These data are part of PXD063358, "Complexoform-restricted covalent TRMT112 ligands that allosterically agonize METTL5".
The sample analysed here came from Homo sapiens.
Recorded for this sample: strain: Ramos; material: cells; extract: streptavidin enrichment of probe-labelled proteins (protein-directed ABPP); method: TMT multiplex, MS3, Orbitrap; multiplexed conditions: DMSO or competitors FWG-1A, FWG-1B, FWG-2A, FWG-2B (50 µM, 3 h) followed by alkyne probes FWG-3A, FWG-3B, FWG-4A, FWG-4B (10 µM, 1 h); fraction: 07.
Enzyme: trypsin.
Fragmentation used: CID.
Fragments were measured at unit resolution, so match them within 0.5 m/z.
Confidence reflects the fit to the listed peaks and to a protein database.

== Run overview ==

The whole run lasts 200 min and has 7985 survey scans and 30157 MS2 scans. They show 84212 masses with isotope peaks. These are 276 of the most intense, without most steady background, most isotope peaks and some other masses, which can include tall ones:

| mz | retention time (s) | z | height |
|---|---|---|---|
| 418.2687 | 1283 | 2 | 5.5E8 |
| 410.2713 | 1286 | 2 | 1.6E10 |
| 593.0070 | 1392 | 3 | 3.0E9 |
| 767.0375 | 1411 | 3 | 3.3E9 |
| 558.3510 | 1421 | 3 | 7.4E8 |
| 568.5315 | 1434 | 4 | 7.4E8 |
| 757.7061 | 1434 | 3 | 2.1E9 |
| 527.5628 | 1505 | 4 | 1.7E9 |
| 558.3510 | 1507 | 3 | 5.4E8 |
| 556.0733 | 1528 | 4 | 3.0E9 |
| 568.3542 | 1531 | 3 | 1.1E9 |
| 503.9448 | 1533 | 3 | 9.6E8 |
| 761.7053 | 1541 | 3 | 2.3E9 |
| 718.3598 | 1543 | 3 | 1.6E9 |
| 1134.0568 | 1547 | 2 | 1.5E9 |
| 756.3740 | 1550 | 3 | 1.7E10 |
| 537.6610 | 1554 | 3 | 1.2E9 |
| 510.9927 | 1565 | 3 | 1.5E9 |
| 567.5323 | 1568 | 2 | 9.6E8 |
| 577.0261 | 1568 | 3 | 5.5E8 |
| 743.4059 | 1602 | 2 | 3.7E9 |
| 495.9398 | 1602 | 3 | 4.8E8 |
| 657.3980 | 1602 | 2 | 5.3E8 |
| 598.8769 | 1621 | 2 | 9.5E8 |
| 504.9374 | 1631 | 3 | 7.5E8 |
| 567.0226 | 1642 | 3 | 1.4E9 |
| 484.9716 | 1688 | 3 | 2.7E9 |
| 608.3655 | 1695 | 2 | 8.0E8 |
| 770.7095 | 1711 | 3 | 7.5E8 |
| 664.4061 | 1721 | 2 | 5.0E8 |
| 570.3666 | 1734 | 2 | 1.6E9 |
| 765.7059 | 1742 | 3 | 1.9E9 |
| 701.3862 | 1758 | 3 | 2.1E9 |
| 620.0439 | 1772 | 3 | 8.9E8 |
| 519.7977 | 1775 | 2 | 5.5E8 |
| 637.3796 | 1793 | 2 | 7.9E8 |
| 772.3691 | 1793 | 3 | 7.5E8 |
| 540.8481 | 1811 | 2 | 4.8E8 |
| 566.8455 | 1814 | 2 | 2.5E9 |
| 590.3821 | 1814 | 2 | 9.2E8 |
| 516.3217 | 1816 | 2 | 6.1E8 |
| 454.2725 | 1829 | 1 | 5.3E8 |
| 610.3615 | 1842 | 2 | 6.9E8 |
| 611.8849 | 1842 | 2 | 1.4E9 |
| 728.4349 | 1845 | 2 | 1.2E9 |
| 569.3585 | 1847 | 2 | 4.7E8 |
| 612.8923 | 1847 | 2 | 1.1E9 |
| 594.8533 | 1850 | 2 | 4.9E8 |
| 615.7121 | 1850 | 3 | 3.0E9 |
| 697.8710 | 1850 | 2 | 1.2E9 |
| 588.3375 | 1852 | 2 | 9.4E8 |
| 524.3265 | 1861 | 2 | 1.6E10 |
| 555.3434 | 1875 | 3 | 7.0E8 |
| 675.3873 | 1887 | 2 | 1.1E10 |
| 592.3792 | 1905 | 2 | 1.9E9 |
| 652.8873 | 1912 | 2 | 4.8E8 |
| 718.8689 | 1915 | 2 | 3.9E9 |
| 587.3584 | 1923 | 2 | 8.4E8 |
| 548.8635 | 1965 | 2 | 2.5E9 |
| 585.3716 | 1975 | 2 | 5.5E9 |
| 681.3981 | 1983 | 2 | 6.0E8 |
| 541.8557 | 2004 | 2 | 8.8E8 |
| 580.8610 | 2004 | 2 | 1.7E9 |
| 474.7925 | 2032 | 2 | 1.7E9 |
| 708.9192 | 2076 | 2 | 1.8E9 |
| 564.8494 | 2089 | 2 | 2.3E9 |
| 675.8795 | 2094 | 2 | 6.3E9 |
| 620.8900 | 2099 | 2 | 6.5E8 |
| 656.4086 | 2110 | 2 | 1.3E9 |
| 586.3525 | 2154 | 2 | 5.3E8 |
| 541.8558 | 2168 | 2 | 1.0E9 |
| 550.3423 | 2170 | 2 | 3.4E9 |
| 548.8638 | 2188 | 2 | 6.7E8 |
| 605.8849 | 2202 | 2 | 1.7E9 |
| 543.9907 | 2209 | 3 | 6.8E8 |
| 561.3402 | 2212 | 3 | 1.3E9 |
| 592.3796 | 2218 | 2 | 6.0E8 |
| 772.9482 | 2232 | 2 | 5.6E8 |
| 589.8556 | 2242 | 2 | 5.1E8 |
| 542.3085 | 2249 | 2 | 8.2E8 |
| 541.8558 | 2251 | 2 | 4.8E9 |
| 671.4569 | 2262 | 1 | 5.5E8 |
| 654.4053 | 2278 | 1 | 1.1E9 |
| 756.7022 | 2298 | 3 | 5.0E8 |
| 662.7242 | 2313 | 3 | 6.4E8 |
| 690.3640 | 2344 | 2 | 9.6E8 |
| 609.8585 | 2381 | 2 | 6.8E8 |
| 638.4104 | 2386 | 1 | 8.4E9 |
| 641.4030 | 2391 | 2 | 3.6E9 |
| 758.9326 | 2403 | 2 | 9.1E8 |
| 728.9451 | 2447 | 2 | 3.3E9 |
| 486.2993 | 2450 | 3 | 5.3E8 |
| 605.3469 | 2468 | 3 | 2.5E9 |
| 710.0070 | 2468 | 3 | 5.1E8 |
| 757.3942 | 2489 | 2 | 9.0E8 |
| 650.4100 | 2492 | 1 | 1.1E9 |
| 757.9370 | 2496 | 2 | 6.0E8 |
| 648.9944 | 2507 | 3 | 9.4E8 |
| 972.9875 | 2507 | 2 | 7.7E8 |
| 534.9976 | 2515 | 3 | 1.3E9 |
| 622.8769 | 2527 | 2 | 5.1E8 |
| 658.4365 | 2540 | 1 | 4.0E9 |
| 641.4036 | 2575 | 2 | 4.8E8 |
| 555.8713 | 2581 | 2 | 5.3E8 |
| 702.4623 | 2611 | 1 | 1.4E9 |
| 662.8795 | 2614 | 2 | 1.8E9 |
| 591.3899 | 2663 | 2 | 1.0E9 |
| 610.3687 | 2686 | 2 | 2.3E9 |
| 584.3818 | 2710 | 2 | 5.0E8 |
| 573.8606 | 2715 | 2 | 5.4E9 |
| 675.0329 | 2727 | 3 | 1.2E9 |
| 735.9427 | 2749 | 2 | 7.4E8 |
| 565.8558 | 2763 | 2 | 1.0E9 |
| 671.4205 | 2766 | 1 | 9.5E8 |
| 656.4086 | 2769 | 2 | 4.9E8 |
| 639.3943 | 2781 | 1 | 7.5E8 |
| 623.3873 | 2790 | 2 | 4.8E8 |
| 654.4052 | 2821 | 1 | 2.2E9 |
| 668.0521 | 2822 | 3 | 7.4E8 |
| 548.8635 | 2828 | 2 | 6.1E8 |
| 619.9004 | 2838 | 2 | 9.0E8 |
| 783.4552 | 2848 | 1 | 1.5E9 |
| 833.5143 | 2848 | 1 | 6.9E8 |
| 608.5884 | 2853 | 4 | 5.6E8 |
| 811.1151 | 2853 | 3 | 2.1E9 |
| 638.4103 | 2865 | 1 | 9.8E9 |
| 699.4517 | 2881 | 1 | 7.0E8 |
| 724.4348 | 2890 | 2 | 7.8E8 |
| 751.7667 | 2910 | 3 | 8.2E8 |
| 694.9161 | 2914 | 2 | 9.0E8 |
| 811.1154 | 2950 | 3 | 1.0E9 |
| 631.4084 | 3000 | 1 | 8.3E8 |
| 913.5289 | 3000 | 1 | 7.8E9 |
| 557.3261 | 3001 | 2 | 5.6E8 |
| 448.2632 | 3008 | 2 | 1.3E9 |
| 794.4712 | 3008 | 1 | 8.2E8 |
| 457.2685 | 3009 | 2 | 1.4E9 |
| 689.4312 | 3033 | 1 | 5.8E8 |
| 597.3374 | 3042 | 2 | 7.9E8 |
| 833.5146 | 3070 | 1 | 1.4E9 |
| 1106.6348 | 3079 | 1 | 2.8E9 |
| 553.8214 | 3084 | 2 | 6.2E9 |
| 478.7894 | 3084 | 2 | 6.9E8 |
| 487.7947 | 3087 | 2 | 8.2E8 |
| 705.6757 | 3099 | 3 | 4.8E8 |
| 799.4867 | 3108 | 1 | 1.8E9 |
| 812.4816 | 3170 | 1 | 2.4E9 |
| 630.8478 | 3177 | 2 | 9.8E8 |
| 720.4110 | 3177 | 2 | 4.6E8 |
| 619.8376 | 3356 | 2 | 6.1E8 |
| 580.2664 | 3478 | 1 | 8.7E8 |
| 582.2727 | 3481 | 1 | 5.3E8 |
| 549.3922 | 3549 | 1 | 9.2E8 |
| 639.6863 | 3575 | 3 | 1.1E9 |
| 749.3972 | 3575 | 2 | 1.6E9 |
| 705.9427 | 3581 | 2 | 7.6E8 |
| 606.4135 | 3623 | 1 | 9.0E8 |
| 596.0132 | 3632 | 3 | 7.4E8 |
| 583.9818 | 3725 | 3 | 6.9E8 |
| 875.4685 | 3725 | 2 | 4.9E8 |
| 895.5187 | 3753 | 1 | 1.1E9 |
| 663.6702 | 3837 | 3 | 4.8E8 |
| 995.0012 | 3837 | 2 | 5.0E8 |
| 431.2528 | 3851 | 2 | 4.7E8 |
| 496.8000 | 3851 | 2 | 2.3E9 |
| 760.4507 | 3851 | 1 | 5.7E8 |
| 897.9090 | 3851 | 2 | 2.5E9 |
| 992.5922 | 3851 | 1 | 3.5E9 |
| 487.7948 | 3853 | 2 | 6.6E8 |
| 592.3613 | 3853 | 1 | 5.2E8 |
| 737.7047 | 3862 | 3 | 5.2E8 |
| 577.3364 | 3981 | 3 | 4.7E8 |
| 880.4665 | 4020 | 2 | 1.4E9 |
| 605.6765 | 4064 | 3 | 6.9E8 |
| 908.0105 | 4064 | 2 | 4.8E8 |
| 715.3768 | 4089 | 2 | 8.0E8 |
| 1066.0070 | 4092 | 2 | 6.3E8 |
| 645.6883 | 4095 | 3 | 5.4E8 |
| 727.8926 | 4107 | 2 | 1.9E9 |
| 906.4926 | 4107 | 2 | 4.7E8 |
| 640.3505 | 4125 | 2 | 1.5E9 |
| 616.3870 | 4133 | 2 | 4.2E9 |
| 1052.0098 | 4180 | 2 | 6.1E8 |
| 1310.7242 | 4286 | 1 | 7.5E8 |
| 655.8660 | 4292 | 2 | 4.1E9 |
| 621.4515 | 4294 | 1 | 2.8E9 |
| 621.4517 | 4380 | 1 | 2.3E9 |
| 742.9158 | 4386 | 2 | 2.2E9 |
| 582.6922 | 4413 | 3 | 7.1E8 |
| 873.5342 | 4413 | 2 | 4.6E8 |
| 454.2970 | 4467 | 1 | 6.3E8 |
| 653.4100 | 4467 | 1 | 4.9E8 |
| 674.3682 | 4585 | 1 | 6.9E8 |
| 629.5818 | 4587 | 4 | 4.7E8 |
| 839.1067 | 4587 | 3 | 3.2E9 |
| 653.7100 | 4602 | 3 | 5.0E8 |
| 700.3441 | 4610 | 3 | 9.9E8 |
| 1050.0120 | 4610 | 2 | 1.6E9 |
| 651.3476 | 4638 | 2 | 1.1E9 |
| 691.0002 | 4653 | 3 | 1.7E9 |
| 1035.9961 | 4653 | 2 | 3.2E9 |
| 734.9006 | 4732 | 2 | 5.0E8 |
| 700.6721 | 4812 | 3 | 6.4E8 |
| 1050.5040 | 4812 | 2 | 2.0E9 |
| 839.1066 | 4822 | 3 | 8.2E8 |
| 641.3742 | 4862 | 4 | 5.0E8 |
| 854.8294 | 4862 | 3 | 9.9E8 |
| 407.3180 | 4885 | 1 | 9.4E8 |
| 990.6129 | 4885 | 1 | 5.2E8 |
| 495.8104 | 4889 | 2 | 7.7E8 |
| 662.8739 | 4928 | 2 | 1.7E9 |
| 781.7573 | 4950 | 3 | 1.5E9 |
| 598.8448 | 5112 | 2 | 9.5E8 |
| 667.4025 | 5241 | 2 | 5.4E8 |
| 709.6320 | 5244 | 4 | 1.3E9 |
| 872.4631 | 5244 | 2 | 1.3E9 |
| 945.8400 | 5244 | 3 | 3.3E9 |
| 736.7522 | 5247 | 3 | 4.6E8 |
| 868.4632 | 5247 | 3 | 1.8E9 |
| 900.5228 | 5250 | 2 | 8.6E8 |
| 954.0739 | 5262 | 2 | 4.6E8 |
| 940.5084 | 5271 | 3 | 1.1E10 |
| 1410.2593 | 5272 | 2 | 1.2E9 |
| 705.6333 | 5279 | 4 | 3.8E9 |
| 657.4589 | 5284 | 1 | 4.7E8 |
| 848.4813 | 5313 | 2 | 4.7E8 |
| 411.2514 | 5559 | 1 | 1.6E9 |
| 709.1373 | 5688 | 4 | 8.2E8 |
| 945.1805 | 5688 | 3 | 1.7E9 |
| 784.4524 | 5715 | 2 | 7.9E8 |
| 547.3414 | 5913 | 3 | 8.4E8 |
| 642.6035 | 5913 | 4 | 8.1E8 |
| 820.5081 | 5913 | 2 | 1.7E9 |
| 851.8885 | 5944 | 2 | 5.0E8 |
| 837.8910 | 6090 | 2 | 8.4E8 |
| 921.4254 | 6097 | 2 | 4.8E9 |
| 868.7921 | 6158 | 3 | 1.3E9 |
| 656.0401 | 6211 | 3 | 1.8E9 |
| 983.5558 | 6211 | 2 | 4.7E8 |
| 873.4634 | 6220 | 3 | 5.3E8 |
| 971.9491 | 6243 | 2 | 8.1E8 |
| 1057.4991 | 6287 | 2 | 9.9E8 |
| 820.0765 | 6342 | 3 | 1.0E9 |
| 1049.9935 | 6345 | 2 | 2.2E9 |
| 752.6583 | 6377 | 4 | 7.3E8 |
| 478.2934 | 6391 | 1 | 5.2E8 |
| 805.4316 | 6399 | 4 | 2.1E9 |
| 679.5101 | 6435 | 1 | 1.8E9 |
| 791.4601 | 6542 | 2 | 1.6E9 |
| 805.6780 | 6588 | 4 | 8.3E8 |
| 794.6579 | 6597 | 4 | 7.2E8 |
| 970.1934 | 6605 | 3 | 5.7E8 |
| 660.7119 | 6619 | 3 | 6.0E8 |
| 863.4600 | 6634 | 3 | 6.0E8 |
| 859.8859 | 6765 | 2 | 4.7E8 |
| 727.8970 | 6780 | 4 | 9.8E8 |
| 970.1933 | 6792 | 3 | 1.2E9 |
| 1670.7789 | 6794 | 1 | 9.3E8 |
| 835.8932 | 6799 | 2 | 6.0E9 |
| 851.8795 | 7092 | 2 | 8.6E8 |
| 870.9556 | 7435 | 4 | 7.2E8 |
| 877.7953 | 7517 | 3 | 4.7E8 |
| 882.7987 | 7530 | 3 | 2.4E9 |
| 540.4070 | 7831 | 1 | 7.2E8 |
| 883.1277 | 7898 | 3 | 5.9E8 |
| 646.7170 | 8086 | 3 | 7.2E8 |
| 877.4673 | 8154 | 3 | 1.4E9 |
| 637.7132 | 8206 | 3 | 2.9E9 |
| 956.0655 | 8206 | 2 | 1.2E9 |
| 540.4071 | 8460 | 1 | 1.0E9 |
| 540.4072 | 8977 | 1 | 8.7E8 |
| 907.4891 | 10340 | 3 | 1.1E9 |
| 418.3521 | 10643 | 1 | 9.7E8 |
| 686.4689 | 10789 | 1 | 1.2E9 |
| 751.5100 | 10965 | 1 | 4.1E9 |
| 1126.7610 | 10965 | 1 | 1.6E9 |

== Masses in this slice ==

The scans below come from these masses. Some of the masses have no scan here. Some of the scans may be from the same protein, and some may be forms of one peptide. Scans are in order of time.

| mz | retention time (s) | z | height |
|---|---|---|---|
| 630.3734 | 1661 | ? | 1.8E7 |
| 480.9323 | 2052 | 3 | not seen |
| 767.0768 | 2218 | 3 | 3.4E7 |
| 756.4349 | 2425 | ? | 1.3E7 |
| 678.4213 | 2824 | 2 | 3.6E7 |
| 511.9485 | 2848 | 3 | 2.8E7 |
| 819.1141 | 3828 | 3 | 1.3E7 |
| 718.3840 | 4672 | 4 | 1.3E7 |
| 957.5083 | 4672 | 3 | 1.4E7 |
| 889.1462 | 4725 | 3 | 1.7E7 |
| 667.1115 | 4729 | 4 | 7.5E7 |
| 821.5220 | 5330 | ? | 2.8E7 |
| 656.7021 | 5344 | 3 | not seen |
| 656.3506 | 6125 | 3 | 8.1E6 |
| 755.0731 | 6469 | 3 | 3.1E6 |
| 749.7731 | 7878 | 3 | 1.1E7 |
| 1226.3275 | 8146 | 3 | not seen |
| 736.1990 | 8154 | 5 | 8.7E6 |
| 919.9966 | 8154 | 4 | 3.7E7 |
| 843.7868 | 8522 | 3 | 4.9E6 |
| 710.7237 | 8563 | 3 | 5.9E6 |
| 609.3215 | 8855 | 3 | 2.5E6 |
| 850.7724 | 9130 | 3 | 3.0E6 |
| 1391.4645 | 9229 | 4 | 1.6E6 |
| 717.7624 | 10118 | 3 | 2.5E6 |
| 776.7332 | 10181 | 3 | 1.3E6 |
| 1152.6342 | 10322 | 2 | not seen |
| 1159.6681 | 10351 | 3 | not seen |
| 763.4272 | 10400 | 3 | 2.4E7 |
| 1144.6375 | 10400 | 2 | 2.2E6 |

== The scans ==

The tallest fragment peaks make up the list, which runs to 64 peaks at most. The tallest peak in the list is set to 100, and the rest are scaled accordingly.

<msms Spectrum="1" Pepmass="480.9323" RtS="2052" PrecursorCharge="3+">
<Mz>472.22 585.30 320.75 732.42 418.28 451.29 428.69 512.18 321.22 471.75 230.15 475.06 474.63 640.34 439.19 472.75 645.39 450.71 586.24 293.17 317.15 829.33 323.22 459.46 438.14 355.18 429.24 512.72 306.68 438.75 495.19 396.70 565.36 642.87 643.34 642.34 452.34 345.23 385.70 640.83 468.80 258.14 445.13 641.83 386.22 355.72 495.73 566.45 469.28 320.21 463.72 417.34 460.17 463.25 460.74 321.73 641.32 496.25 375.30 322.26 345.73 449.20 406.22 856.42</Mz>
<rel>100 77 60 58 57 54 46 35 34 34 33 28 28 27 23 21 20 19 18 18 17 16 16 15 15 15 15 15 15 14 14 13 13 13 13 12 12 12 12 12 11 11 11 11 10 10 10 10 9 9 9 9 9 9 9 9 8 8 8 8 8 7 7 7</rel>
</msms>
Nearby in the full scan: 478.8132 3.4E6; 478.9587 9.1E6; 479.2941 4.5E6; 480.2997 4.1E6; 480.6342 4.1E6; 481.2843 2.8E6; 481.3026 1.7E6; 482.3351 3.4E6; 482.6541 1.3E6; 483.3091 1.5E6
Fragment matches: y5 585.30 | y5(2+) 293.17 | y6 732.42 | y7 829.33 | y8(2+) 463.72 | y9(2+) 512.18 | b1 418.28 | b5 856.42 | b5(2+) 428.69 | y7-H2O(2+) 406.22 | p-H2O(3+) 475.06 | y5 iso1 586.24
Suggested sequence: [+304.2071]-LPPPM[+15.9949]PPSER
Estimated confidence: firm
Competing matches: none

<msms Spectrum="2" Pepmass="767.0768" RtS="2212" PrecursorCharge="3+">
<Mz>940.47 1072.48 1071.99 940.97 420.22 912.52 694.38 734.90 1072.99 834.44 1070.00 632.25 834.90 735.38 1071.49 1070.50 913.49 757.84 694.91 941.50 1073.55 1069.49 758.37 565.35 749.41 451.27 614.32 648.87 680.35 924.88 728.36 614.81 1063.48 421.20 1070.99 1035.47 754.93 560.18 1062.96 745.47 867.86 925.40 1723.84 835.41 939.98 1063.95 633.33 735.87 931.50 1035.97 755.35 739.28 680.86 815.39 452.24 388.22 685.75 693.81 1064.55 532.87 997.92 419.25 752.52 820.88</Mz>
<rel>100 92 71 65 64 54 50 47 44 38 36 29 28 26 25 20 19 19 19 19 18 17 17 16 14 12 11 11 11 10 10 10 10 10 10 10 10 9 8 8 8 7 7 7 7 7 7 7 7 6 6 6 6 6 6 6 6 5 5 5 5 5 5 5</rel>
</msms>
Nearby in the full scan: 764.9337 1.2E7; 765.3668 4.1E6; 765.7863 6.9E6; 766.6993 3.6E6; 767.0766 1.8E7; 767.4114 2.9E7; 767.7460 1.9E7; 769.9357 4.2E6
Fragment matches: y1 451.27 | y2 565.35 | y3 728.36 | y4 815.39 | y5 912.52 | y6 1072.48 | y8(2+) 834.44 | y10(2+) 940.47 | b1 420.22 | b3 632.25 | b4(2+) 532.87 | b5(2+) 614.81 | b6(2+) 694.38 | b9(2+) 867.86 | b10(2+) 924.88 | y10-H2O(2+) 931.50 | b1 iso1 421.20 | b3 iso1 633.33 | y5 iso1 913.49
Suggested sequence: [+304.2071]-DPDK[+304.2071]YC[+57.0215]PSYNK[+304.2071]
Estimated confidence: firm
Competing matches: none

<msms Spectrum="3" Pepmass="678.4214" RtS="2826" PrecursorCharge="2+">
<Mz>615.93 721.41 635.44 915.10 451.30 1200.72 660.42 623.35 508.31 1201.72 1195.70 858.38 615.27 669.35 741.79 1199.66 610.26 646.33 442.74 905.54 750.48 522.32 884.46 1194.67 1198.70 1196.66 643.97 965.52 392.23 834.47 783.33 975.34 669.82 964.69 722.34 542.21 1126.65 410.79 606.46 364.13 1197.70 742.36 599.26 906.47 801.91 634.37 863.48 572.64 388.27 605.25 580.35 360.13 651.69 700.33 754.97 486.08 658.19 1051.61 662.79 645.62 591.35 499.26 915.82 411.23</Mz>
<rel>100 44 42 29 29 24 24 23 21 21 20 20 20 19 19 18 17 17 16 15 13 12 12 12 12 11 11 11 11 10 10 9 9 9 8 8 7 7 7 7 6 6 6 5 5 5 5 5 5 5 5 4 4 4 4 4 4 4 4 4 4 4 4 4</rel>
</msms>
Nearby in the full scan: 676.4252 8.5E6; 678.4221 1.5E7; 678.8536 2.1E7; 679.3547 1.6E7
Fragment matches: y1 451.30 | y2 522.32 | y3 635.44 | y4 750.48 | y5 863.48 | y6 964.69 | b1 392.23 | b3 606.46 | b4 721.41 | b5 834.47 | b6 905.54 | p-H2O(2+) 669.35 | b4 iso1 722.34 | b6 iso1 906.47
Suggested sequence: [+304.2071]-STIDLAK[+304.2071]
Estimated confidence: firm
Competing matches: none

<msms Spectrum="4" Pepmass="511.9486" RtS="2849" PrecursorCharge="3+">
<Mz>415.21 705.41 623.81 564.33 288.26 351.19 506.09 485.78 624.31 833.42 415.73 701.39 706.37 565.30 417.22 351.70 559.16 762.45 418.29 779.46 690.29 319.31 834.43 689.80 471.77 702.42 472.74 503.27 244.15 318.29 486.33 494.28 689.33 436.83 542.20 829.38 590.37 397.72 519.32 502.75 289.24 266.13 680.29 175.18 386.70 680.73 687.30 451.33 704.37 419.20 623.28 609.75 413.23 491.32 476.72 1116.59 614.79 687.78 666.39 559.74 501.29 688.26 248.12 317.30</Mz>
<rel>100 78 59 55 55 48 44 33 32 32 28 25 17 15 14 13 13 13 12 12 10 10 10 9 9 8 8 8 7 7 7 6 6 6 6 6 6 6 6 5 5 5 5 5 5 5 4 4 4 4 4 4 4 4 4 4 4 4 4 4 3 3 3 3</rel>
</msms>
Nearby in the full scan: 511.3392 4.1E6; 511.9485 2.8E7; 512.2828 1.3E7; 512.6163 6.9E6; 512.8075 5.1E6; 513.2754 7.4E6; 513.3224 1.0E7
Fragment matches: y1 175.18 | y2 288.26 | y3 417.22 | y4 564.33 | y5 701.39 | y5(2+) 351.19 | y6(2+) 386.70 | y7 829.38 | y7(2+) 415.21 | y10 1116.59 | b2 519.32 | b3 590.37 | b4 705.41 | b5 762.45 | b6 833.42 | b7(2+) 485.78 | b9(2+) 623.81 | b10(2+) 680.29 | b2-H2O 501.29 | b7-H2O(2+) 476.72 | b9-H2O(2+) 614.79 | a2 491.32 | y10(2+) or b8(2+) 559.16 | p-H2O(3+) 506.09 | y4 iso1 565.30 | y5 iso1 702.42 | b4 iso1 706.37 | b6 iso1 834.43
Suggested sequence: [+304.2071]-ITADGAHFELR
Estimated confidence: firm
Competing matches: none

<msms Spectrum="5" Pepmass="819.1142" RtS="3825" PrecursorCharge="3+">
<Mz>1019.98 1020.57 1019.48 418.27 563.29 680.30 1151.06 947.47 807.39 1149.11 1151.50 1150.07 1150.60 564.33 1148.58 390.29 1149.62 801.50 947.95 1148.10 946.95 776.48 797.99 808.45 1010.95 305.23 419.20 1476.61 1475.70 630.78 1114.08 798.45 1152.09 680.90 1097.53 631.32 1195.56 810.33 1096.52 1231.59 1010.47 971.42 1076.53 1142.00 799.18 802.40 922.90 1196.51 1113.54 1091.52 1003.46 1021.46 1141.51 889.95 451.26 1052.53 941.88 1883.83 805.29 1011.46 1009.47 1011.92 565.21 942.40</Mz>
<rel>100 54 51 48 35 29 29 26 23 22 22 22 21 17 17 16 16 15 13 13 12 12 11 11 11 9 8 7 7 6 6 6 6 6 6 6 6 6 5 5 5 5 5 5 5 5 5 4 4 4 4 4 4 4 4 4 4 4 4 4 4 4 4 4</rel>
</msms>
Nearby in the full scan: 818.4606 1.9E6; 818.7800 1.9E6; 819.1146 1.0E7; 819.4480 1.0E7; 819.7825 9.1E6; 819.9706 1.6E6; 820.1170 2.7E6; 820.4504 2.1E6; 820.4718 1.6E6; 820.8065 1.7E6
Fragment matches: y4 563.29 | y6 807.39 | y8 1009.47 | y9 1096.52 | y10 1195.56 | y15(2+) 1019.98 | b1 418.27 | b6(2+) 630.78 | b12(2+) 947.47 | b13(2+) 1003.46 | y2-NH3 305.23 | y15-H2O(2+) 1010.47 | a1 390.29 | y15(3+) or b7(2+) 680.30 | b1 iso1 419.20 | y4 iso1 564.33 | y6 iso1 808.45 | y10 iso1 1196.51
Suggested sequence: [+304.2071]-LPPK[+304.2071]SEVSSDEDIQFR
Estimated confidence: firm
Competing matches: none

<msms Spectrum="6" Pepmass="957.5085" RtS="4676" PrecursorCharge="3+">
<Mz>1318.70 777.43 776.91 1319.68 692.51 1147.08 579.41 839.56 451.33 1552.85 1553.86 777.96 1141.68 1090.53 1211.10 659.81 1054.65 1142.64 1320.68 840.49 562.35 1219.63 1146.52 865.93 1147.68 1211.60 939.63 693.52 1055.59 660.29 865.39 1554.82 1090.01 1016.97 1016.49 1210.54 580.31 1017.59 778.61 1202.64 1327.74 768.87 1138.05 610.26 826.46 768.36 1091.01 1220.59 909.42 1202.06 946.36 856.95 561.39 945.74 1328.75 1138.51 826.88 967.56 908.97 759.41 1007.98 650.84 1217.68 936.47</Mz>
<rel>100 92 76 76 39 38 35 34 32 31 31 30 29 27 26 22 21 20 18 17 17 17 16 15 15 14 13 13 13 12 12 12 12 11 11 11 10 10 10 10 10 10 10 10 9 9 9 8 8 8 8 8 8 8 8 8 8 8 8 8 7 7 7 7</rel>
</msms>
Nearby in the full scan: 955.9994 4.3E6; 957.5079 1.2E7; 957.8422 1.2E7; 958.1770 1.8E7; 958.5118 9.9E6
Fragment matches: y1 451.33 | y2 579.41 | y3 692.51 | y4 839.56 | y5 967.56 | y6 1054.65 | y7 1141.68 | y8 1327.74 | y10 1552.85 | y10(2+) 777.43 | y11(2+) 826.46 | b4 759.41 | b8 1219.63 | b8(2+) 610.26 | b9 1318.70 | b9(2+) 659.81 | b12(2+) 865.93 | b13(2+) 909.42 | b15(2+) 1016.97 | b16(2+) 1090.53 | b17(2+) 1147.08 | b18(2+) 1211.10 | y2-H2O 561.39 | y2-NH3 562.35 | b8-NH3 1202.64 | b9-H2O(2+) 650.84 | b17-NH3(2+) or b17-H2O(2+) 1138.05 | y2 iso1 580.31 | y3 iso1 693.52 | y4 iso1 840.49 | y6 iso1 1055.59 | y7 iso1 1142.64 | b8 iso1 1220.59 | b9 iso1 1319.68 | y8 iso1 1328.75 | y10 iso1 1553.86
Suggested sequence: TPQK[+304.2071]EESDVPQWSSQFLQK[+304.2071]
Estimated confidence: firm
Competing matches: none

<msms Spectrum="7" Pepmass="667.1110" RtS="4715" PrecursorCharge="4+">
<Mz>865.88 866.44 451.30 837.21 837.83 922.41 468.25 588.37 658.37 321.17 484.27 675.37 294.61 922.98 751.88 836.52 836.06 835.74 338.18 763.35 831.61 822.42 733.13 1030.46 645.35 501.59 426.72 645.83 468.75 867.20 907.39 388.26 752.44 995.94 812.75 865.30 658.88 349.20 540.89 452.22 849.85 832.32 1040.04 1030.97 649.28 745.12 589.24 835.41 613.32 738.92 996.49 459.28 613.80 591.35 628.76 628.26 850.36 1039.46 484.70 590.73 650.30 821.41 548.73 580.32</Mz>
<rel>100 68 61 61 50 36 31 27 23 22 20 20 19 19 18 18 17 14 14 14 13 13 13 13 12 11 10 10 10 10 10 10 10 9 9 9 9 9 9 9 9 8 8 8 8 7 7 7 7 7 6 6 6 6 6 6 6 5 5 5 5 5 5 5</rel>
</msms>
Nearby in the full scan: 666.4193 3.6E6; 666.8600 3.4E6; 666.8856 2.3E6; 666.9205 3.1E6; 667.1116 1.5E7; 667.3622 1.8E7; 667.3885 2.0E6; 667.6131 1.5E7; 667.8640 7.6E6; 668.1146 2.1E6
Fragment matches: y1 451.30 | y2 588.37 | y3 675.37 | y3(2+) 338.18 | y4 822.42 | y5(2+) 468.25 | y11(2+) 849.85 | y12(2+) 907.39 | b2(2+) 426.72 | b3(2+) 484.27 | b4(2+) 548.73 | b5(2+) 613.32 | b7(2+) 751.88 | b9(2+) 865.88 | b10(2+) 922.41 | b11(2+) 995.94 | b12(2+) 1039.46 | y3-NH3 658.37 | b2-NH3 835.41 | b12-H2O(2+) 1030.46 | y1 iso1 452.22 | y2 iso1 589.24
Suggested sequence: [+304.2071]-K[+304.2071]DDEENYLDLFSHK[+304.2071]
Estimated confidence: firm
Competing matches: none

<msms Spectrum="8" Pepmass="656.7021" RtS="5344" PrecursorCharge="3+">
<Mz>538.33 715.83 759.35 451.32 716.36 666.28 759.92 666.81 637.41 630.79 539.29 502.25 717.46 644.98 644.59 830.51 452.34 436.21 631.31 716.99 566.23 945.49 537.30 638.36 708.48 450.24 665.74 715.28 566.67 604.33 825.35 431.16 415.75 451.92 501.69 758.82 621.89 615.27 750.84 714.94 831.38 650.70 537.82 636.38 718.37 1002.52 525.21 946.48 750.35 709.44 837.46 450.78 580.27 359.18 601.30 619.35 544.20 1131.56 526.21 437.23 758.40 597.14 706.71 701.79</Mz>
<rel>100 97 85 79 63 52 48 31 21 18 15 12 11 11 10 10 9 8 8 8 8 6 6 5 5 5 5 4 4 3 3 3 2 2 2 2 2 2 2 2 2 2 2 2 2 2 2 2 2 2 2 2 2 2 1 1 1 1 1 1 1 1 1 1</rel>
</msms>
Fragment matches: y1 451.32 | y2 538.33 | y3 637.41 | y4 708.48 | b1 436.21 | b3 604.33 | b5 830.51 | b6 945.49 | b7 1002.52 | b7(2+) 502.25 | b8 1131.56 | b8(2+) 566.23 | b9(2+) 630.79 | b10(2+) 666.28 | b11(2+) 715.83 | b12(2+) 759.35 | b9-H2O(2+) 621.89 | p-H2O(3+) 650.70 | b1 iso1 437.23 | y2 iso1 539.29 | y3 iso1 638.36 | y4 iso1 709.44 | b5 iso1 831.38 | b6 iso1 946.48
Suggested sequence: [+304.2071]-MPAILDGEEAVSK[+304.2071]
Estimated confidence: firm
Competing matches: none

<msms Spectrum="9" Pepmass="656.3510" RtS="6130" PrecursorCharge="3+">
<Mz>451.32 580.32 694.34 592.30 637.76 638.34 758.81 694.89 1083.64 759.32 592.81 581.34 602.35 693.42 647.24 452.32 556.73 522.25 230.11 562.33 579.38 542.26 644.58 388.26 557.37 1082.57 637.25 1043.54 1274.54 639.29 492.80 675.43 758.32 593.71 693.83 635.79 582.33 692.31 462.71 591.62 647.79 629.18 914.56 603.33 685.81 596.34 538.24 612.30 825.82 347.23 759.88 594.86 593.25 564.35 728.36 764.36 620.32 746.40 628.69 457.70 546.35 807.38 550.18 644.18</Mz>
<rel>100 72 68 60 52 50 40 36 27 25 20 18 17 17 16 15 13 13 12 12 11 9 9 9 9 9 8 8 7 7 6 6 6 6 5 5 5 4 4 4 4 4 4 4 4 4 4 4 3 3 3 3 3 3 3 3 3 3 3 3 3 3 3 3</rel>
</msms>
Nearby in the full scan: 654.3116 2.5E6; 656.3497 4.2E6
Fragment matches: y1 451.32 | y2 580.32 | y3 693.42 | y3(2+) 347.23 | y4 764.36 | y5(2+) 462.71 | y8(2+) 620.32 | y9(2+) 693.83 | b3 728.36 | b5 914.56 | b5(2+) 457.70 | b6 1043.54 | b6(2+) 522.25 | b7(2+) 602.35 | b8 1274.54 | b8(2+) 637.76 | b10(2+) 758.81 | y2-H2O 562.33 | y3-H2O 675.43 | y4-H2O 746.40 | y1 iso1 452.32
Suggested sequence: [+304.2071]-YIFDAEC[+57.0215]ALEK[+304.2071]
Estimated confidence: firm
Competing matches: none

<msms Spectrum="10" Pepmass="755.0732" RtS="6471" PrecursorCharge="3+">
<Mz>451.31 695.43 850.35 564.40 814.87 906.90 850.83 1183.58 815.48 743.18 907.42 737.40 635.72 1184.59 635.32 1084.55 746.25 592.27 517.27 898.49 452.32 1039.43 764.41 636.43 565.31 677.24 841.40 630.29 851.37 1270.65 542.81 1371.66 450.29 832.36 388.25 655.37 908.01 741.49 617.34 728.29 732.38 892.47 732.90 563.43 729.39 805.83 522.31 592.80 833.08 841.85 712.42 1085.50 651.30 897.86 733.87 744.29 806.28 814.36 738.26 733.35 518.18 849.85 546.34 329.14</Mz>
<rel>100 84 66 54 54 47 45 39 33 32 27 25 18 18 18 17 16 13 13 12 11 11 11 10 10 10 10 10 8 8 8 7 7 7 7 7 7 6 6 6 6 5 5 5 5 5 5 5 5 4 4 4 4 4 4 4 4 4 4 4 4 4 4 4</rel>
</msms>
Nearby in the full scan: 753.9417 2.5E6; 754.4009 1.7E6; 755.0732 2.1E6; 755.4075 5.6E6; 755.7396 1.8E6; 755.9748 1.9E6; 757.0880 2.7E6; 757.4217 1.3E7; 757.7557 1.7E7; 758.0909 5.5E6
Fragment matches: y1 451.31 | y2 564.40 | y3 635.32 | y4 764.41 | y5 892.47 | y12(2+) 814.36 | b4 898.49 | b6 1084.55 | b7 1183.58 | b7(2+) 592.27 | b8 1270.65 | b8(2+) 635.72 | b9 1371.66 | b12(2+) 850.35 | b13(2+) 906.90 | y2-H2O 546.34 | y3-H2O 617.34 | b9-H2O(2+) 677.24 | b10-H2O(2+) 741.49 | b12-H2O(2+) 841.40 | y1 iso1 452.32 | y2 iso1 565.31 | b6 iso1 1085.50 | b7 iso1 1184.59
Suggested sequence: [+304.2071]-W[+31.9898]LDFGEVSTQEALK[+304.2071]
Estimated confidence: good
Competing matches: none

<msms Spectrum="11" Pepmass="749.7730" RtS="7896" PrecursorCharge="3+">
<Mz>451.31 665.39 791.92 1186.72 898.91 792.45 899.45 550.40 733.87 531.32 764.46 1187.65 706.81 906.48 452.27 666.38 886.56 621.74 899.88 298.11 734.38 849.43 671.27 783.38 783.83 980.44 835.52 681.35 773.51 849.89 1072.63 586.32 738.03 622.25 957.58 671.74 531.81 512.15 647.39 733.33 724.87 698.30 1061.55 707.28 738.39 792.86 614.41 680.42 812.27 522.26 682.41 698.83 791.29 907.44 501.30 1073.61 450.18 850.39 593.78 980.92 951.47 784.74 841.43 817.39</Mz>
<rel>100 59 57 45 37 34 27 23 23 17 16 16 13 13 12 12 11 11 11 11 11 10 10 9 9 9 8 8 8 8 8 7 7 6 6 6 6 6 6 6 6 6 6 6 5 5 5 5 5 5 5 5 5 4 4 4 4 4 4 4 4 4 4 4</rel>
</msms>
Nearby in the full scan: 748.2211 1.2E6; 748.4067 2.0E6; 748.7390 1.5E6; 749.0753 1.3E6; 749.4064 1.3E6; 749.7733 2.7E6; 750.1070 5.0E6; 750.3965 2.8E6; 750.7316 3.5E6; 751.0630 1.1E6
Fragment matches: y1 451.31 | y2 550.40 | y3 665.39 | y4 764.46 | y5 835.52 | y7 1061.55 | y10(2+) 681.35 | y11(2+) 738.03 | b4 773.51 | b5 886.56 | b6 957.58 | b7 1072.63 | b8 1186.72 | b8(2+) 593.78 | b10(2+) 706.81 | b12(2+) 791.92 | b13(2+) 849.43 | b14(2+) 898.91 | y3-H2O 647.39 | y14-H2O(2+) 906.48 | b2 or y7(2+) 531.32 | b11-H2O(2+) or b11-NH3(2+) 733.87 | b12-H2O(2+) or b12-NH3(2+) 783.38 | y1 iso1 452.27 | y3 iso1 666.38 | b7 iso1 1073.61 | b8 iso1 1187.65
Suggested sequence: [+304.2071]-LLLEIADNPEAVDVK[+304.2071]
Estimated confidence: firm
Competing matches: none

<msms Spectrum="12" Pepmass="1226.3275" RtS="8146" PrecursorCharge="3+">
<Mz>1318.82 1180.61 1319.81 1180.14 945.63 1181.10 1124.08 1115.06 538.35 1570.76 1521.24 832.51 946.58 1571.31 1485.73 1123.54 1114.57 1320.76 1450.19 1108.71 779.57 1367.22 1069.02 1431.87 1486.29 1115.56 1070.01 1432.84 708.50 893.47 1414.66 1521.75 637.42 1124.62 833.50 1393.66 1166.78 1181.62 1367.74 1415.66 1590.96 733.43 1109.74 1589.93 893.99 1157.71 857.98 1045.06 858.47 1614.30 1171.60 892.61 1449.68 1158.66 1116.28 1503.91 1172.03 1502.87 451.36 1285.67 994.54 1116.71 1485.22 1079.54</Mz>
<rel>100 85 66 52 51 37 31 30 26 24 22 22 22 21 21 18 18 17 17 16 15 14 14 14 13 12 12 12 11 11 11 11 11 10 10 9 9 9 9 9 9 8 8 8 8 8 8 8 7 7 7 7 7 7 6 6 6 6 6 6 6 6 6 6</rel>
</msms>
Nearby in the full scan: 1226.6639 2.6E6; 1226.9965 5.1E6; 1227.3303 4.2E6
Fragment matches: y1 451.36 | y2 538.35 | y3 637.42 | y4 708.50 | y5 779.57 | y6 892.61 | y8 1108.71 | y10 1318.82 | y11 1431.87 | y12 1502.87 | y13 1589.93 | b4 733.43 | b5 832.51 | b6 945.63 | b8 1157.71 | b12(2+) 857.98 | b13(2+) 893.47 | b18(2+) 1123.54 | b19(2+) 1180.14 | b23(2+) 1393.66 | b24(2+) 1450.19 | b25(2+) 1485.73 | b26(2+) 1521.24 | b27(2+) 1570.76 | b18-H2O(2+) 1114.57 | b5 iso1 833.50 | y8 iso1 1109.74 | b8 iso1 1158.66 | y10 iso1 1319.81 | y11 iso1 1432.84 | y12 iso1 1503.91 | y13 iso1 1590.96
Suggested sequence: [+304.2071]-EVEAVIPDHC[+57.0215]IFASNTSALPISEIAAVSK[+304.2071]
Estimated confidence: firm
Competing matches: none

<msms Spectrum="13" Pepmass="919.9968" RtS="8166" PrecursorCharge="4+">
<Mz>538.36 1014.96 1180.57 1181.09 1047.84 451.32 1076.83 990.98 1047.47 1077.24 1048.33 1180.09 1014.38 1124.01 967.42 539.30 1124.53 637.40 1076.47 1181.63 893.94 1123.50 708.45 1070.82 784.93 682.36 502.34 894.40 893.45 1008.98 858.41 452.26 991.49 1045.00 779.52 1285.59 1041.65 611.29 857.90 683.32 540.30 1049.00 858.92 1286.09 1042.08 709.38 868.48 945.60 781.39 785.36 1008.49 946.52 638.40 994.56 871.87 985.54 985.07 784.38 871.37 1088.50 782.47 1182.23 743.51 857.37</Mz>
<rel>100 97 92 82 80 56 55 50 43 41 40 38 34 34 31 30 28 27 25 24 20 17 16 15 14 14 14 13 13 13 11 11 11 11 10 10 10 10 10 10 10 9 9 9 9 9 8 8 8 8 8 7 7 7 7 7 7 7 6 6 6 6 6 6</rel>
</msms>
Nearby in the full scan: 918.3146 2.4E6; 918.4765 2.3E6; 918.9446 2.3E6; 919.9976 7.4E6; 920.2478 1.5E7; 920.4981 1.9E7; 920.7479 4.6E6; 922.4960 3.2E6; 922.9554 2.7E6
The same neutral mass as scan 12, at another charge and at about the same time. Recurring here: that scan's b13(2+), b18(2+), b19(2+), y1, y2, y3, y4 and y5.
Fragment matches: y1 451.32 | y2 538.36 | y3 637.40 | y4 708.45 | y5 779.52 | b6 945.60 | b11(2+) 784.38 | b12(2+) 857.90 | b13(2+) 893.45 | b16(2+) 1045.00 | b17(2+) 1088.50 | b18(2+) 1124.01 | b19(2+) 1180.57 | b21(2+) 1285.59 | b15-H2O(2+) 985.07 | y1 iso1 452.26 | y2 iso1 539.30 | y3 iso1 638.40 | y4 iso1 709.38
Suggested sequence: [+304.2071]-EVEAVIPDHC[+57.0215]IFASNTSALPISEIAAVSK[+304.2071]
Estimated confidence: firm
Competing matches: none

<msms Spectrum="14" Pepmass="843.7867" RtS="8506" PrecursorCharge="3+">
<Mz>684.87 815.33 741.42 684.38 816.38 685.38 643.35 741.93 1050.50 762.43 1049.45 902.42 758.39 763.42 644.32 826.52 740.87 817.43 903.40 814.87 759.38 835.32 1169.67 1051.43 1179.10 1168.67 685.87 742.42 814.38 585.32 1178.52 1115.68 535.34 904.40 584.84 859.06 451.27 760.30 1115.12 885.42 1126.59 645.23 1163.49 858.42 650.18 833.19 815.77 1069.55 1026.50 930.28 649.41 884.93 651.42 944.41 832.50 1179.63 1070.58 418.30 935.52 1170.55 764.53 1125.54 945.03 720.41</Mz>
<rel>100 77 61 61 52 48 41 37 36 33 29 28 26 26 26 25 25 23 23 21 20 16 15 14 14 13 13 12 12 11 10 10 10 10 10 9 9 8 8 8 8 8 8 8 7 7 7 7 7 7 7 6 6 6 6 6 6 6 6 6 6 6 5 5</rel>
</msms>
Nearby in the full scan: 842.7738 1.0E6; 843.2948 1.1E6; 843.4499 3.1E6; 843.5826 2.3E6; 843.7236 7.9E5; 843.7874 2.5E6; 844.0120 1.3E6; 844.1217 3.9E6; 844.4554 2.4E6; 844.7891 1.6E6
Fragment matches: y5 643.35 | y6 758.39 | y7 815.33 | y8 902.42 | y9 1049.45 | y16(2+) 884.93 | b1 418.30 | b4 762.43 | b7 1069.55 | b8 1168.67 | b10(2+) 684.87 | b11(2+) 741.42 | b12(2+) 814.38 | y8-NH3 885.42 | b7 iso1 1070.58
Suggested sequence: [+304.2071]-LTDQPPLVQAIFSGDPEEIR
Estimated confidence: firm
Competing matches: none

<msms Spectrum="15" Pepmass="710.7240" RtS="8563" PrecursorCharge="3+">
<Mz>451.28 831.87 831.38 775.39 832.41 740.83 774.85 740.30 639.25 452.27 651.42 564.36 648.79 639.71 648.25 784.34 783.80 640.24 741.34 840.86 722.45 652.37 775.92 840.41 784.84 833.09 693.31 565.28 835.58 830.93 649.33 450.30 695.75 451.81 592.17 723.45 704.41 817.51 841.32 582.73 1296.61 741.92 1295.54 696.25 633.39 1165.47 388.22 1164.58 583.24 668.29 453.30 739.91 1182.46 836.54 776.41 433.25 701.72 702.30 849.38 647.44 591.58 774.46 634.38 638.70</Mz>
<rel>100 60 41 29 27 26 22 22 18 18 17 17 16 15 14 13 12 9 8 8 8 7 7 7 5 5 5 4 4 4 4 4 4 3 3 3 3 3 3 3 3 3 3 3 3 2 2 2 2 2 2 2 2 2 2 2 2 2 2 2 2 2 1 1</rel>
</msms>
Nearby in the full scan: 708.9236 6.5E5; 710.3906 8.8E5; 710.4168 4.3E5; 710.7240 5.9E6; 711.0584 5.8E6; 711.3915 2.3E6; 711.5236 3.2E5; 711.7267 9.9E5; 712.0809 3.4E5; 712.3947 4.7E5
Fragment matches: y1 451.28 | y2 564.36 | y3 651.42 | y4 722.45 | y5 835.58 | b8 1182.46 | b9 1295.54 | b9(2+) 648.79 | b11(2+) 740.83 | b12(2+) 784.34 | b13(2+) 840.41 | y3-H2O 633.39 | y4-H2O 704.41 | y5-H2O 817.51 | b8-H2O 1164.58 | b8-NH3 1165.47 | b8-H2O(2+) 582.73 | b9-H2O(2+) 639.25 | b12-H2O(2+) 774.85 | b13-H2O(2+) 831.87 | y2 iso1 565.28 | y3 iso1 652.37 | y4 iso1 723.45 | y5 iso1 836.54 | b9 iso1 1296.61
Suggested sequence: [+304.2071]-DLNSDMDSILASLK[+304.2071]
Estimated confidence: firm
Competing matches: none

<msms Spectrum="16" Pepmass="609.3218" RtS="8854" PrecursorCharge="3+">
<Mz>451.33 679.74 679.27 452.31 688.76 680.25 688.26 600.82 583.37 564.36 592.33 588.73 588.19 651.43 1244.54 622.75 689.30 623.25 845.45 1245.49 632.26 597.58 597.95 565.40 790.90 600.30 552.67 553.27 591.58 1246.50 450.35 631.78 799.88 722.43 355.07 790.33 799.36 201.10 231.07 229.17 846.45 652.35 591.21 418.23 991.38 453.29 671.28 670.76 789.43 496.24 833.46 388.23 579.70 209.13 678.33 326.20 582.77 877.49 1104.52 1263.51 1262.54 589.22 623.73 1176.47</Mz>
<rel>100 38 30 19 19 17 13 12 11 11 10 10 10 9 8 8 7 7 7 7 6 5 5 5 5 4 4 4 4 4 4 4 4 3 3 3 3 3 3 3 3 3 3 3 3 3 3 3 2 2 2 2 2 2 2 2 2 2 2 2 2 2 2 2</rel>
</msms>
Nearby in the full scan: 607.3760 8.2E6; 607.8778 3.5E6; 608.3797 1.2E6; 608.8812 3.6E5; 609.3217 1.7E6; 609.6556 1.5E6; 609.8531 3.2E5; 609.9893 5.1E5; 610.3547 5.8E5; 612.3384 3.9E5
Relative to scan 15, the neutral mass is about 304.21 Da lighter. The peaks in common include scan 15's y1, y2, y3 and y4. Shifted by that mass, divided by the ion's charge: scan 15's b9 to 991.38, b9(2+) to 496.24, b11(2+) to 588.73, b12(2+) to 631.78, b13(2+) to 688.76.
Fragment matches: y1 451.33 | y2 564.36 | y3 651.43 | y4 722.43 | y12(2+) 799.36 | b2 229.17 | b9 991.38 | b9(2+) 496.24 | b10 1104.52 | b11(2+) 588.73 | b12 1262.54 | b12(2+) 631.78 | b13(2+) 688.76 | b12-H2O 1244.54 | b13-H2O(2+) 679.74 | a2 201.10 | y1 iso1 452.31 | y2 iso1 565.40 | y3 iso1 652.35 | b12-H2O iso1 1245.49
Suggested sequence: DLNSDMDSILASLK[+304.2071]
Estimated confidence: firm
Competing matches: none

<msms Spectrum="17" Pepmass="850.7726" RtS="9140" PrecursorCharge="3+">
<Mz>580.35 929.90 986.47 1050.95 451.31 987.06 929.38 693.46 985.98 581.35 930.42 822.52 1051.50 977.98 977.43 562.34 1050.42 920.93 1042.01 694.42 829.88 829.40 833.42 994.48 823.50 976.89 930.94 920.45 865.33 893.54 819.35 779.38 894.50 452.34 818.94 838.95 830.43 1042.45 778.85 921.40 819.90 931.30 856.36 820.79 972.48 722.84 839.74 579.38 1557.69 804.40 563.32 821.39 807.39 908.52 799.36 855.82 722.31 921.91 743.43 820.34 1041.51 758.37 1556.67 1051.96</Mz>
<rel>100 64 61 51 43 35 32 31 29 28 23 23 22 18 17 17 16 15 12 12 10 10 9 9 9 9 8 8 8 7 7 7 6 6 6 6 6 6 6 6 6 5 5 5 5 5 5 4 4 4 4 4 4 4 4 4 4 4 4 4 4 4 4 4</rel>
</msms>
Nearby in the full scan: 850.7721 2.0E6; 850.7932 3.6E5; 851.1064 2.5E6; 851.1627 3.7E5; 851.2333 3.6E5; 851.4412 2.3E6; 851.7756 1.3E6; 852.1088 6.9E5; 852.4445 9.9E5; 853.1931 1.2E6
Fragment matches: y1 451.31 | y2 580.35 | y3 693.46 | y4 822.52 | y5 893.54 | y6 994.48 | b13(2+) 722.31 | b14 1556.67 | b14(2+) 778.85 | b15(2+) 829.88 | b17(2+) 929.90 | b18(2+) 986.47 | b19(2+) 1050.95 | y2-H2O 562.34 | y4-H2O 804.40 | y16-H2O(2+) 1051.50 | b17-H2O(2+) 920.45 | b18-H2O(2+) 976.89 | b19-H2O(2+) 1041.51 | a9 972.48 | y1 iso1 452.34 | y2 iso1 581.35 | y3 iso1 694.42 | y4 iso1 823.50
Suggested sequence: DSLDPSFTHAMQLLTAEIEK[+304.2071]
Estimated confidence: good
Competing matches: none

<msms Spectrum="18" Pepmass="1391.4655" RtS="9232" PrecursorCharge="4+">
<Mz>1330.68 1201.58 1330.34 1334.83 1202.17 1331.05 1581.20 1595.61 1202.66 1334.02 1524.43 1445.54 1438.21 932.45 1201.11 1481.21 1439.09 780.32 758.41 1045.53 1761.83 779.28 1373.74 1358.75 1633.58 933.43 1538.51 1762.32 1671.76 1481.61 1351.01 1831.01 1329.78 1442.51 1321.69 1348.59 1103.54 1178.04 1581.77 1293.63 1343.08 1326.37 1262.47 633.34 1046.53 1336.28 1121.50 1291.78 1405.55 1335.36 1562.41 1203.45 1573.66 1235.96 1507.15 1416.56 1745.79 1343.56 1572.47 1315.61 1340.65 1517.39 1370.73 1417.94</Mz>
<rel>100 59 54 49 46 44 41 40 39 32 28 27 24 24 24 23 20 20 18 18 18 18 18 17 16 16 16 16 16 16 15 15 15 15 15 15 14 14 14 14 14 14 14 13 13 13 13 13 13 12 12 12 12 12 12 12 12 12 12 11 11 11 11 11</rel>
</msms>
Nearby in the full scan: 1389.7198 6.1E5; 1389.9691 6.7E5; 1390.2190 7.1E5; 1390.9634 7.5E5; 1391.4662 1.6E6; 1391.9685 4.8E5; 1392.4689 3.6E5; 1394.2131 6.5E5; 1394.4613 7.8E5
Fragment matches: nothing assigned
Suggested sequence: no peptide assigned

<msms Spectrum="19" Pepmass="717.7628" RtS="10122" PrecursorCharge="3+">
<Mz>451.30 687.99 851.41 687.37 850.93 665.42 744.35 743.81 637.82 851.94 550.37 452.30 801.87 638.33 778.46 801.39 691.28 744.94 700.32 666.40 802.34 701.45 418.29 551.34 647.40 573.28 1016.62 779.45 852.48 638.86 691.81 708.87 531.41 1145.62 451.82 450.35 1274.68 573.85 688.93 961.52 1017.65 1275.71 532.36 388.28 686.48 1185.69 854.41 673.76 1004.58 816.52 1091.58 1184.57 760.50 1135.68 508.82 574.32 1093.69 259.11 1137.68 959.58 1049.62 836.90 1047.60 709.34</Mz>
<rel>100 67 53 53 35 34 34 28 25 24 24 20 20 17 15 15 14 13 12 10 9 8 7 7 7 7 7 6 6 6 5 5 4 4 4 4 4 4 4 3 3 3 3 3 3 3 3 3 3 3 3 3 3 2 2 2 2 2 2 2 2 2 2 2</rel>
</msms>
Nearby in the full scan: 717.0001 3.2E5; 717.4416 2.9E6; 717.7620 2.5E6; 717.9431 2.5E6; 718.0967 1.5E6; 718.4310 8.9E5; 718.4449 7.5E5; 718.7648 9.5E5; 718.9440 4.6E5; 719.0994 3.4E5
Fragment matches: y1 451.30 | y2 550.37 | y3 665.42 | y4 778.46 | y7 1135.68 | b1 418.29 | b2 531.41 | b5 816.52 | b7 1016.62 | b7(2+) 508.82 | b8 1145.62 | b8(2+) 573.28 | b9 1274.68 | b9(2+) 637.82 | b10(2+) 687.37 | b11(2+) 744.35 | b12(2+) 801.39 | b13(2+) 851.41 | y3-H2O 647.40 | y4-H2O 760.50 | y2 iso1 551.34 | y3 iso1 666.40 | y4 iso1 779.45 | b7 iso1 1017.65 | b9 iso1 1275.71
Suggested sequence: [+304.2071]-ILGLDSLEEVLDVK[+304.2071]
Estimated confidence: firm
Competing matches: none

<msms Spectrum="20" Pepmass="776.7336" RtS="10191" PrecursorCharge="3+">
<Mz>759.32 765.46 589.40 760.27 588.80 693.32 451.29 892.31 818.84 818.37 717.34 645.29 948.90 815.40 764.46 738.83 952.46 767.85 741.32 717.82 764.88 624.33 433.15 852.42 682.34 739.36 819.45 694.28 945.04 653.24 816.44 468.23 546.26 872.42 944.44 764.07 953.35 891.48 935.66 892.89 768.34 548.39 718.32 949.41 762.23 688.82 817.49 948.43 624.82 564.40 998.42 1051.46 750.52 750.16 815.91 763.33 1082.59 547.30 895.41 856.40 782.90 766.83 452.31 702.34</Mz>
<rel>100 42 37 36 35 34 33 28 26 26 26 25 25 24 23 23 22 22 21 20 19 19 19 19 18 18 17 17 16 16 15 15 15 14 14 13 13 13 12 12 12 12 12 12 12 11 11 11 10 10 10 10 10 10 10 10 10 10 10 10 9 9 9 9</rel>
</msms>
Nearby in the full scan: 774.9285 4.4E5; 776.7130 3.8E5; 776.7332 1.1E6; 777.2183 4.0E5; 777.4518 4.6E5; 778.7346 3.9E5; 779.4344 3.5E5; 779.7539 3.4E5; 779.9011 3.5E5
Fragment matches: y3 433.15 | y4 546.26 | y5 693.32 | y6 764.46 | y7 895.41 | y8 952.46 | y14(2+) 768.34 | b6 935.66 | b8(2+) 588.80 | b11(2+) 717.34 | b12(2+) 782.90 | b14(2+) 892.31 | a4 765.46 | b9(2+) or y11-H2O(2+) 624.33 | y5 iso1 694.28 | y8 iso1 953.35
Suggested sequence: [+304.2071]-LLDM[+15.9949]AAQIAEGMAFIEER
Estimated confidence: good
Competing matches: none

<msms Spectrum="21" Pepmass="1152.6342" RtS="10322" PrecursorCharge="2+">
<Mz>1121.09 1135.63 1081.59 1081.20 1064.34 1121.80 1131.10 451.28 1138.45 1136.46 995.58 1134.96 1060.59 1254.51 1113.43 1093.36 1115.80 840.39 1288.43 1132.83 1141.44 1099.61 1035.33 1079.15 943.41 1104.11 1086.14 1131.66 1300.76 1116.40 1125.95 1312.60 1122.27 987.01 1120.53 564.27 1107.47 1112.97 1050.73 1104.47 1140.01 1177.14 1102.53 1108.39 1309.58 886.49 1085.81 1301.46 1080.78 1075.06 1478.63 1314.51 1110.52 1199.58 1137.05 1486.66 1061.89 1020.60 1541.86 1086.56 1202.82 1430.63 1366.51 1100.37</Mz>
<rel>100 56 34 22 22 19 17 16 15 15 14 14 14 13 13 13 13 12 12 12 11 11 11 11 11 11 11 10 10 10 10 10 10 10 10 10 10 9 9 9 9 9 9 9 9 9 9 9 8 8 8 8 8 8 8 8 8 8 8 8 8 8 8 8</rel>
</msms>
Fragment matches: y1 451.28 | y2 564.27 | b7 1050.73 | b8-H2O 1131.66
Suggested sequence: [+304.2071]-ADM[+15.9949]VIEAVFEDLSLK[+304.2071]
Estimated confidence: tentative
Competing matches: none

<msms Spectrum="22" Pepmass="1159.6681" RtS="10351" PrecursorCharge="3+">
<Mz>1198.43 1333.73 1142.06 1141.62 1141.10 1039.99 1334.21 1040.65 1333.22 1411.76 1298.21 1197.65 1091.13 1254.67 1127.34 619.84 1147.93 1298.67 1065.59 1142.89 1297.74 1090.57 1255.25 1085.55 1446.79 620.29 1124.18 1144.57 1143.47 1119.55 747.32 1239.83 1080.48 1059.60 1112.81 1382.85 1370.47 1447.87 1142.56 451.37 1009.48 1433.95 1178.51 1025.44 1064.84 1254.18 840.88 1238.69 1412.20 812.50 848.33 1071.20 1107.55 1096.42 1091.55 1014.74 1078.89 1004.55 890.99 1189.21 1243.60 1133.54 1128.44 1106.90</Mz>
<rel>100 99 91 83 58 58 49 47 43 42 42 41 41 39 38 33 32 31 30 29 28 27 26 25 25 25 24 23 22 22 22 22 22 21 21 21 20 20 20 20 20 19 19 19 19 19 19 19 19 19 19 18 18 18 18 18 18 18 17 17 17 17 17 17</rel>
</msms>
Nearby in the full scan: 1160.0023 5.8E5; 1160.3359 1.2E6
Fragment matches: y1 451.37 | y5 1238.69 | y5(2+) 620.29 | y14(2+) 1091.13 | y15(2+) 1141.10 | y16(2+) 1197.65 | y17(2+) 1254.67 | y18(2+) 1298.21 | y19(2+) 1333.73 | y20(2+) 1382.85 | y21(2+) 1411.76 | b9 812.50
Suggested sequence: TALLDAAGVASLLTTAEVVVTEIPK[+304.2071]EEK[+304.2071]
Estimated confidence: firm
Competing matches: none

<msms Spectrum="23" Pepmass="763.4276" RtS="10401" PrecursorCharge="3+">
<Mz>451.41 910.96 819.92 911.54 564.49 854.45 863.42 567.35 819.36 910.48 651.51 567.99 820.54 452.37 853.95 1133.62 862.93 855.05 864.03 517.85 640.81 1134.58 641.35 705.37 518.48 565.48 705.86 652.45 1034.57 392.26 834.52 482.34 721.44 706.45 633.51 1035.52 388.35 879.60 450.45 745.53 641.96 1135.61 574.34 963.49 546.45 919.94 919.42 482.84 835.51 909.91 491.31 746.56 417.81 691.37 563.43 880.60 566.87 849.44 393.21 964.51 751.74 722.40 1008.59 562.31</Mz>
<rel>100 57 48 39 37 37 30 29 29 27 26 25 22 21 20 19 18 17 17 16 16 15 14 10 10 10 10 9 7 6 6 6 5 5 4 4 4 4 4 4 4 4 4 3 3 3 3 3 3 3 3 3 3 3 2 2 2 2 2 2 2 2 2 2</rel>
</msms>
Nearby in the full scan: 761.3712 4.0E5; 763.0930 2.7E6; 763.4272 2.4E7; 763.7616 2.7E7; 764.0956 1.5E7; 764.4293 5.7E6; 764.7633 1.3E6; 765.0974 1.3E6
Fragment matches: y1 451.41 | y2 564.49 | y3 651.51 | y5 879.60 | y6 1008.59 | b2 491.31 | b4 721.44 | b5 834.52 | b6 963.49 | b7 1034.57 | b7(2+) 517.85 | b8 1133.62 | b8(2+) 567.35 | b9(2+) 640.81 | b10(2+) 705.37 | b12(2+) 819.92 | b13(2+) 863.42 | y2-H2O 546.45 | y3-H2O 633.51 | b13-H2O(2+) 853.95 | b14-H2O(2+) 910.48 | y1 iso1 452.37 | y2 iso1 565.48 | y3 iso1 652.45 | b4 iso1 722.40 | b5 iso1 835.51 | y5 iso1 880.60 | b6 iso1 964.51 | b7 iso1 1035.52 | b8 iso1 1134.58
Suggested sequence: [+304.2071]-ADMVIEAVFEDLSLK[+304.2071]
Estimated confidence: firm
Competing matches: none

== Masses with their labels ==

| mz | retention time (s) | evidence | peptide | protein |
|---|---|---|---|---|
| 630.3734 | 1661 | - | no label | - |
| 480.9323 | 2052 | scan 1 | [+304.2071]-LPPPM[+15.9949]PPSER | CHERP |
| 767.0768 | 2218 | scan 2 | [+304.2071]-DPDK[+304.2071]YC[+57.0215]PSYNK[+304.2071] | HMCES |
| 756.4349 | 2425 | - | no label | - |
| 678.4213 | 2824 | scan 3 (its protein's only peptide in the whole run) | [+304.2071]-STIDLAK[+304.2071] | ZNF330 (rests on one peptide) |
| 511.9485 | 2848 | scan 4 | [+304.2071]-ITADGAHFELR | CHERP |
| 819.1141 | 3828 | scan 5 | [+304.2071]-LPPK[+304.2071]SEVSSDEDIQFR | HADHA |
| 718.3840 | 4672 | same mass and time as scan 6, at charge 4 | TPQK[+304.2071]EESDVPQWSSQFLQK[+304.2071] | HMCES |
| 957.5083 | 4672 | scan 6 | TPQK[+304.2071]EESDVPQWSSQFLQK[+304.2071] | HMCES |
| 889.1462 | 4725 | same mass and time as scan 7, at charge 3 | [+304.2071]-K[+304.2071]DDEENYLDLFSHK[+304.2071] | KHDRBS1 |
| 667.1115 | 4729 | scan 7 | [+304.2071]-K[+304.2071]DDEENYLDLFSHK[+304.2071] | KHDRBS1 |
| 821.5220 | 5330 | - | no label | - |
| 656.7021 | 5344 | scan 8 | [+304.2071]-MPAILDGEEAVSK[+304.2071] | HMCES |
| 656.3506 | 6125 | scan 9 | [+304.2071]-YIFDAEC[+57.0215]ALEK[+304.2071] | POLA1 |
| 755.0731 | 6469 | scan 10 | [+304.2071]-W[+31.9898]LDFGEVSTQEALK[+304.2071] | HMCES |
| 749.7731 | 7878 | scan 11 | [+304.2071]-LLLEIADNPEAVDVK[+304.2071] | ANKRD44 |
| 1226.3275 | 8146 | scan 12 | [+304.2071]-EVEAVIPDHC[+57.0215]IFASNTSALPISEIAAVSK[+304.2071] | HADHA |
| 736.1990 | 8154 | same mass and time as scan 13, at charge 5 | [+304.2071]-EVEAVIPDHC[+57.0215]IFASNTSALPISEIAAVSK[+304.2071] | HADHA |
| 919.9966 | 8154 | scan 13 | [+304.2071]-EVEAVIPDHC[+57.0215]IFASNTSALPISEIAAVSK[+304.2071] | HADHA |
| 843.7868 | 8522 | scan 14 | [+304.2071]-LTDQPPLVQAIFSGDPEEIR | ANKRD44 |
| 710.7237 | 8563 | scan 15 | [+304.2071]-DLNSDMDSILASLK[+304.2071] | HADHA |
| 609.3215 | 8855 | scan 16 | DLNSDMDSILASLK[+304.2071] | HADHA |
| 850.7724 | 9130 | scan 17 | DSLDPSFTHAMQLLTAEIEK[+304.2071] | KHDRBS1 |
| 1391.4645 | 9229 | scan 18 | no label | - |
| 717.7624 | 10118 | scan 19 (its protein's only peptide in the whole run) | [+304.2071]-ILGLDSLEEVLDVK[+304.2071] | DEPDC1B (rests on one peptide) |
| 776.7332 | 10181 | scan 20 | [+304.2071]-LLDM[+15.9949]AAQIAEGMAFIEER | LCK |
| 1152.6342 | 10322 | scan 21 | [+304.2071]-ADM[+15.9949]VIEAVFEDLSLK[+304.2071] (uncertain) | HADHA, if the peptide is right |
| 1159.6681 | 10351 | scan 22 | TALLDAAGVASLLTTAEVVVTEIPK[+304.2071]EEK[+304.2071] | HSPD1 |
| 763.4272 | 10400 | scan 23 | [+304.2071]-ADMVIEAVFEDLSLK[+304.2071] | HADHA |
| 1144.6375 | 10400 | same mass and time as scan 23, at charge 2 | [+304.2071]-ADMVIEAVFEDLSLK[+304.2071] | HADHA |

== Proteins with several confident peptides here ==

- Scans 1 and 4: 2 peptides of Calcium homeostasis endoplasmic reticulum protein (CHERP, Q8IWX8). These scans cover residues 201-211 and 676-685 of its 916 residues.
- Scans 2, 6, 8 and 10: 4 peptides of Abasic site processing protein HMCES (HMCES, Q96FZ2). These scans cover residues 34-44, 213-239 and 303-321 of its 354 residues.
- Scans 5, 12, 13, 15, 16 and 23: 4 peptides of Trifunctional enzyme subunit alpha, mitochondrial (HADHA, P40939). These scans cover residues 441-455, 461-489 and 647-676 of its 763 residues. Scan 21 may belong here too.
- Scans 7 and 17: 2 peptides of KH domain-containing, RNA-binding, signal transduction-associated protein 1 (KHDRBS1, Q07666). These scans cover residues 112-131 and 139-152 of its 443 residues.
- Scans 11 and 14: 2 peptides of Serine/threonine-protein phosphatase 6 regulatory ankyrin repeat subunit B (ANKRD44, Q8N8A2). These scans cover residues 6-25 and 652-666 of its 993 residues.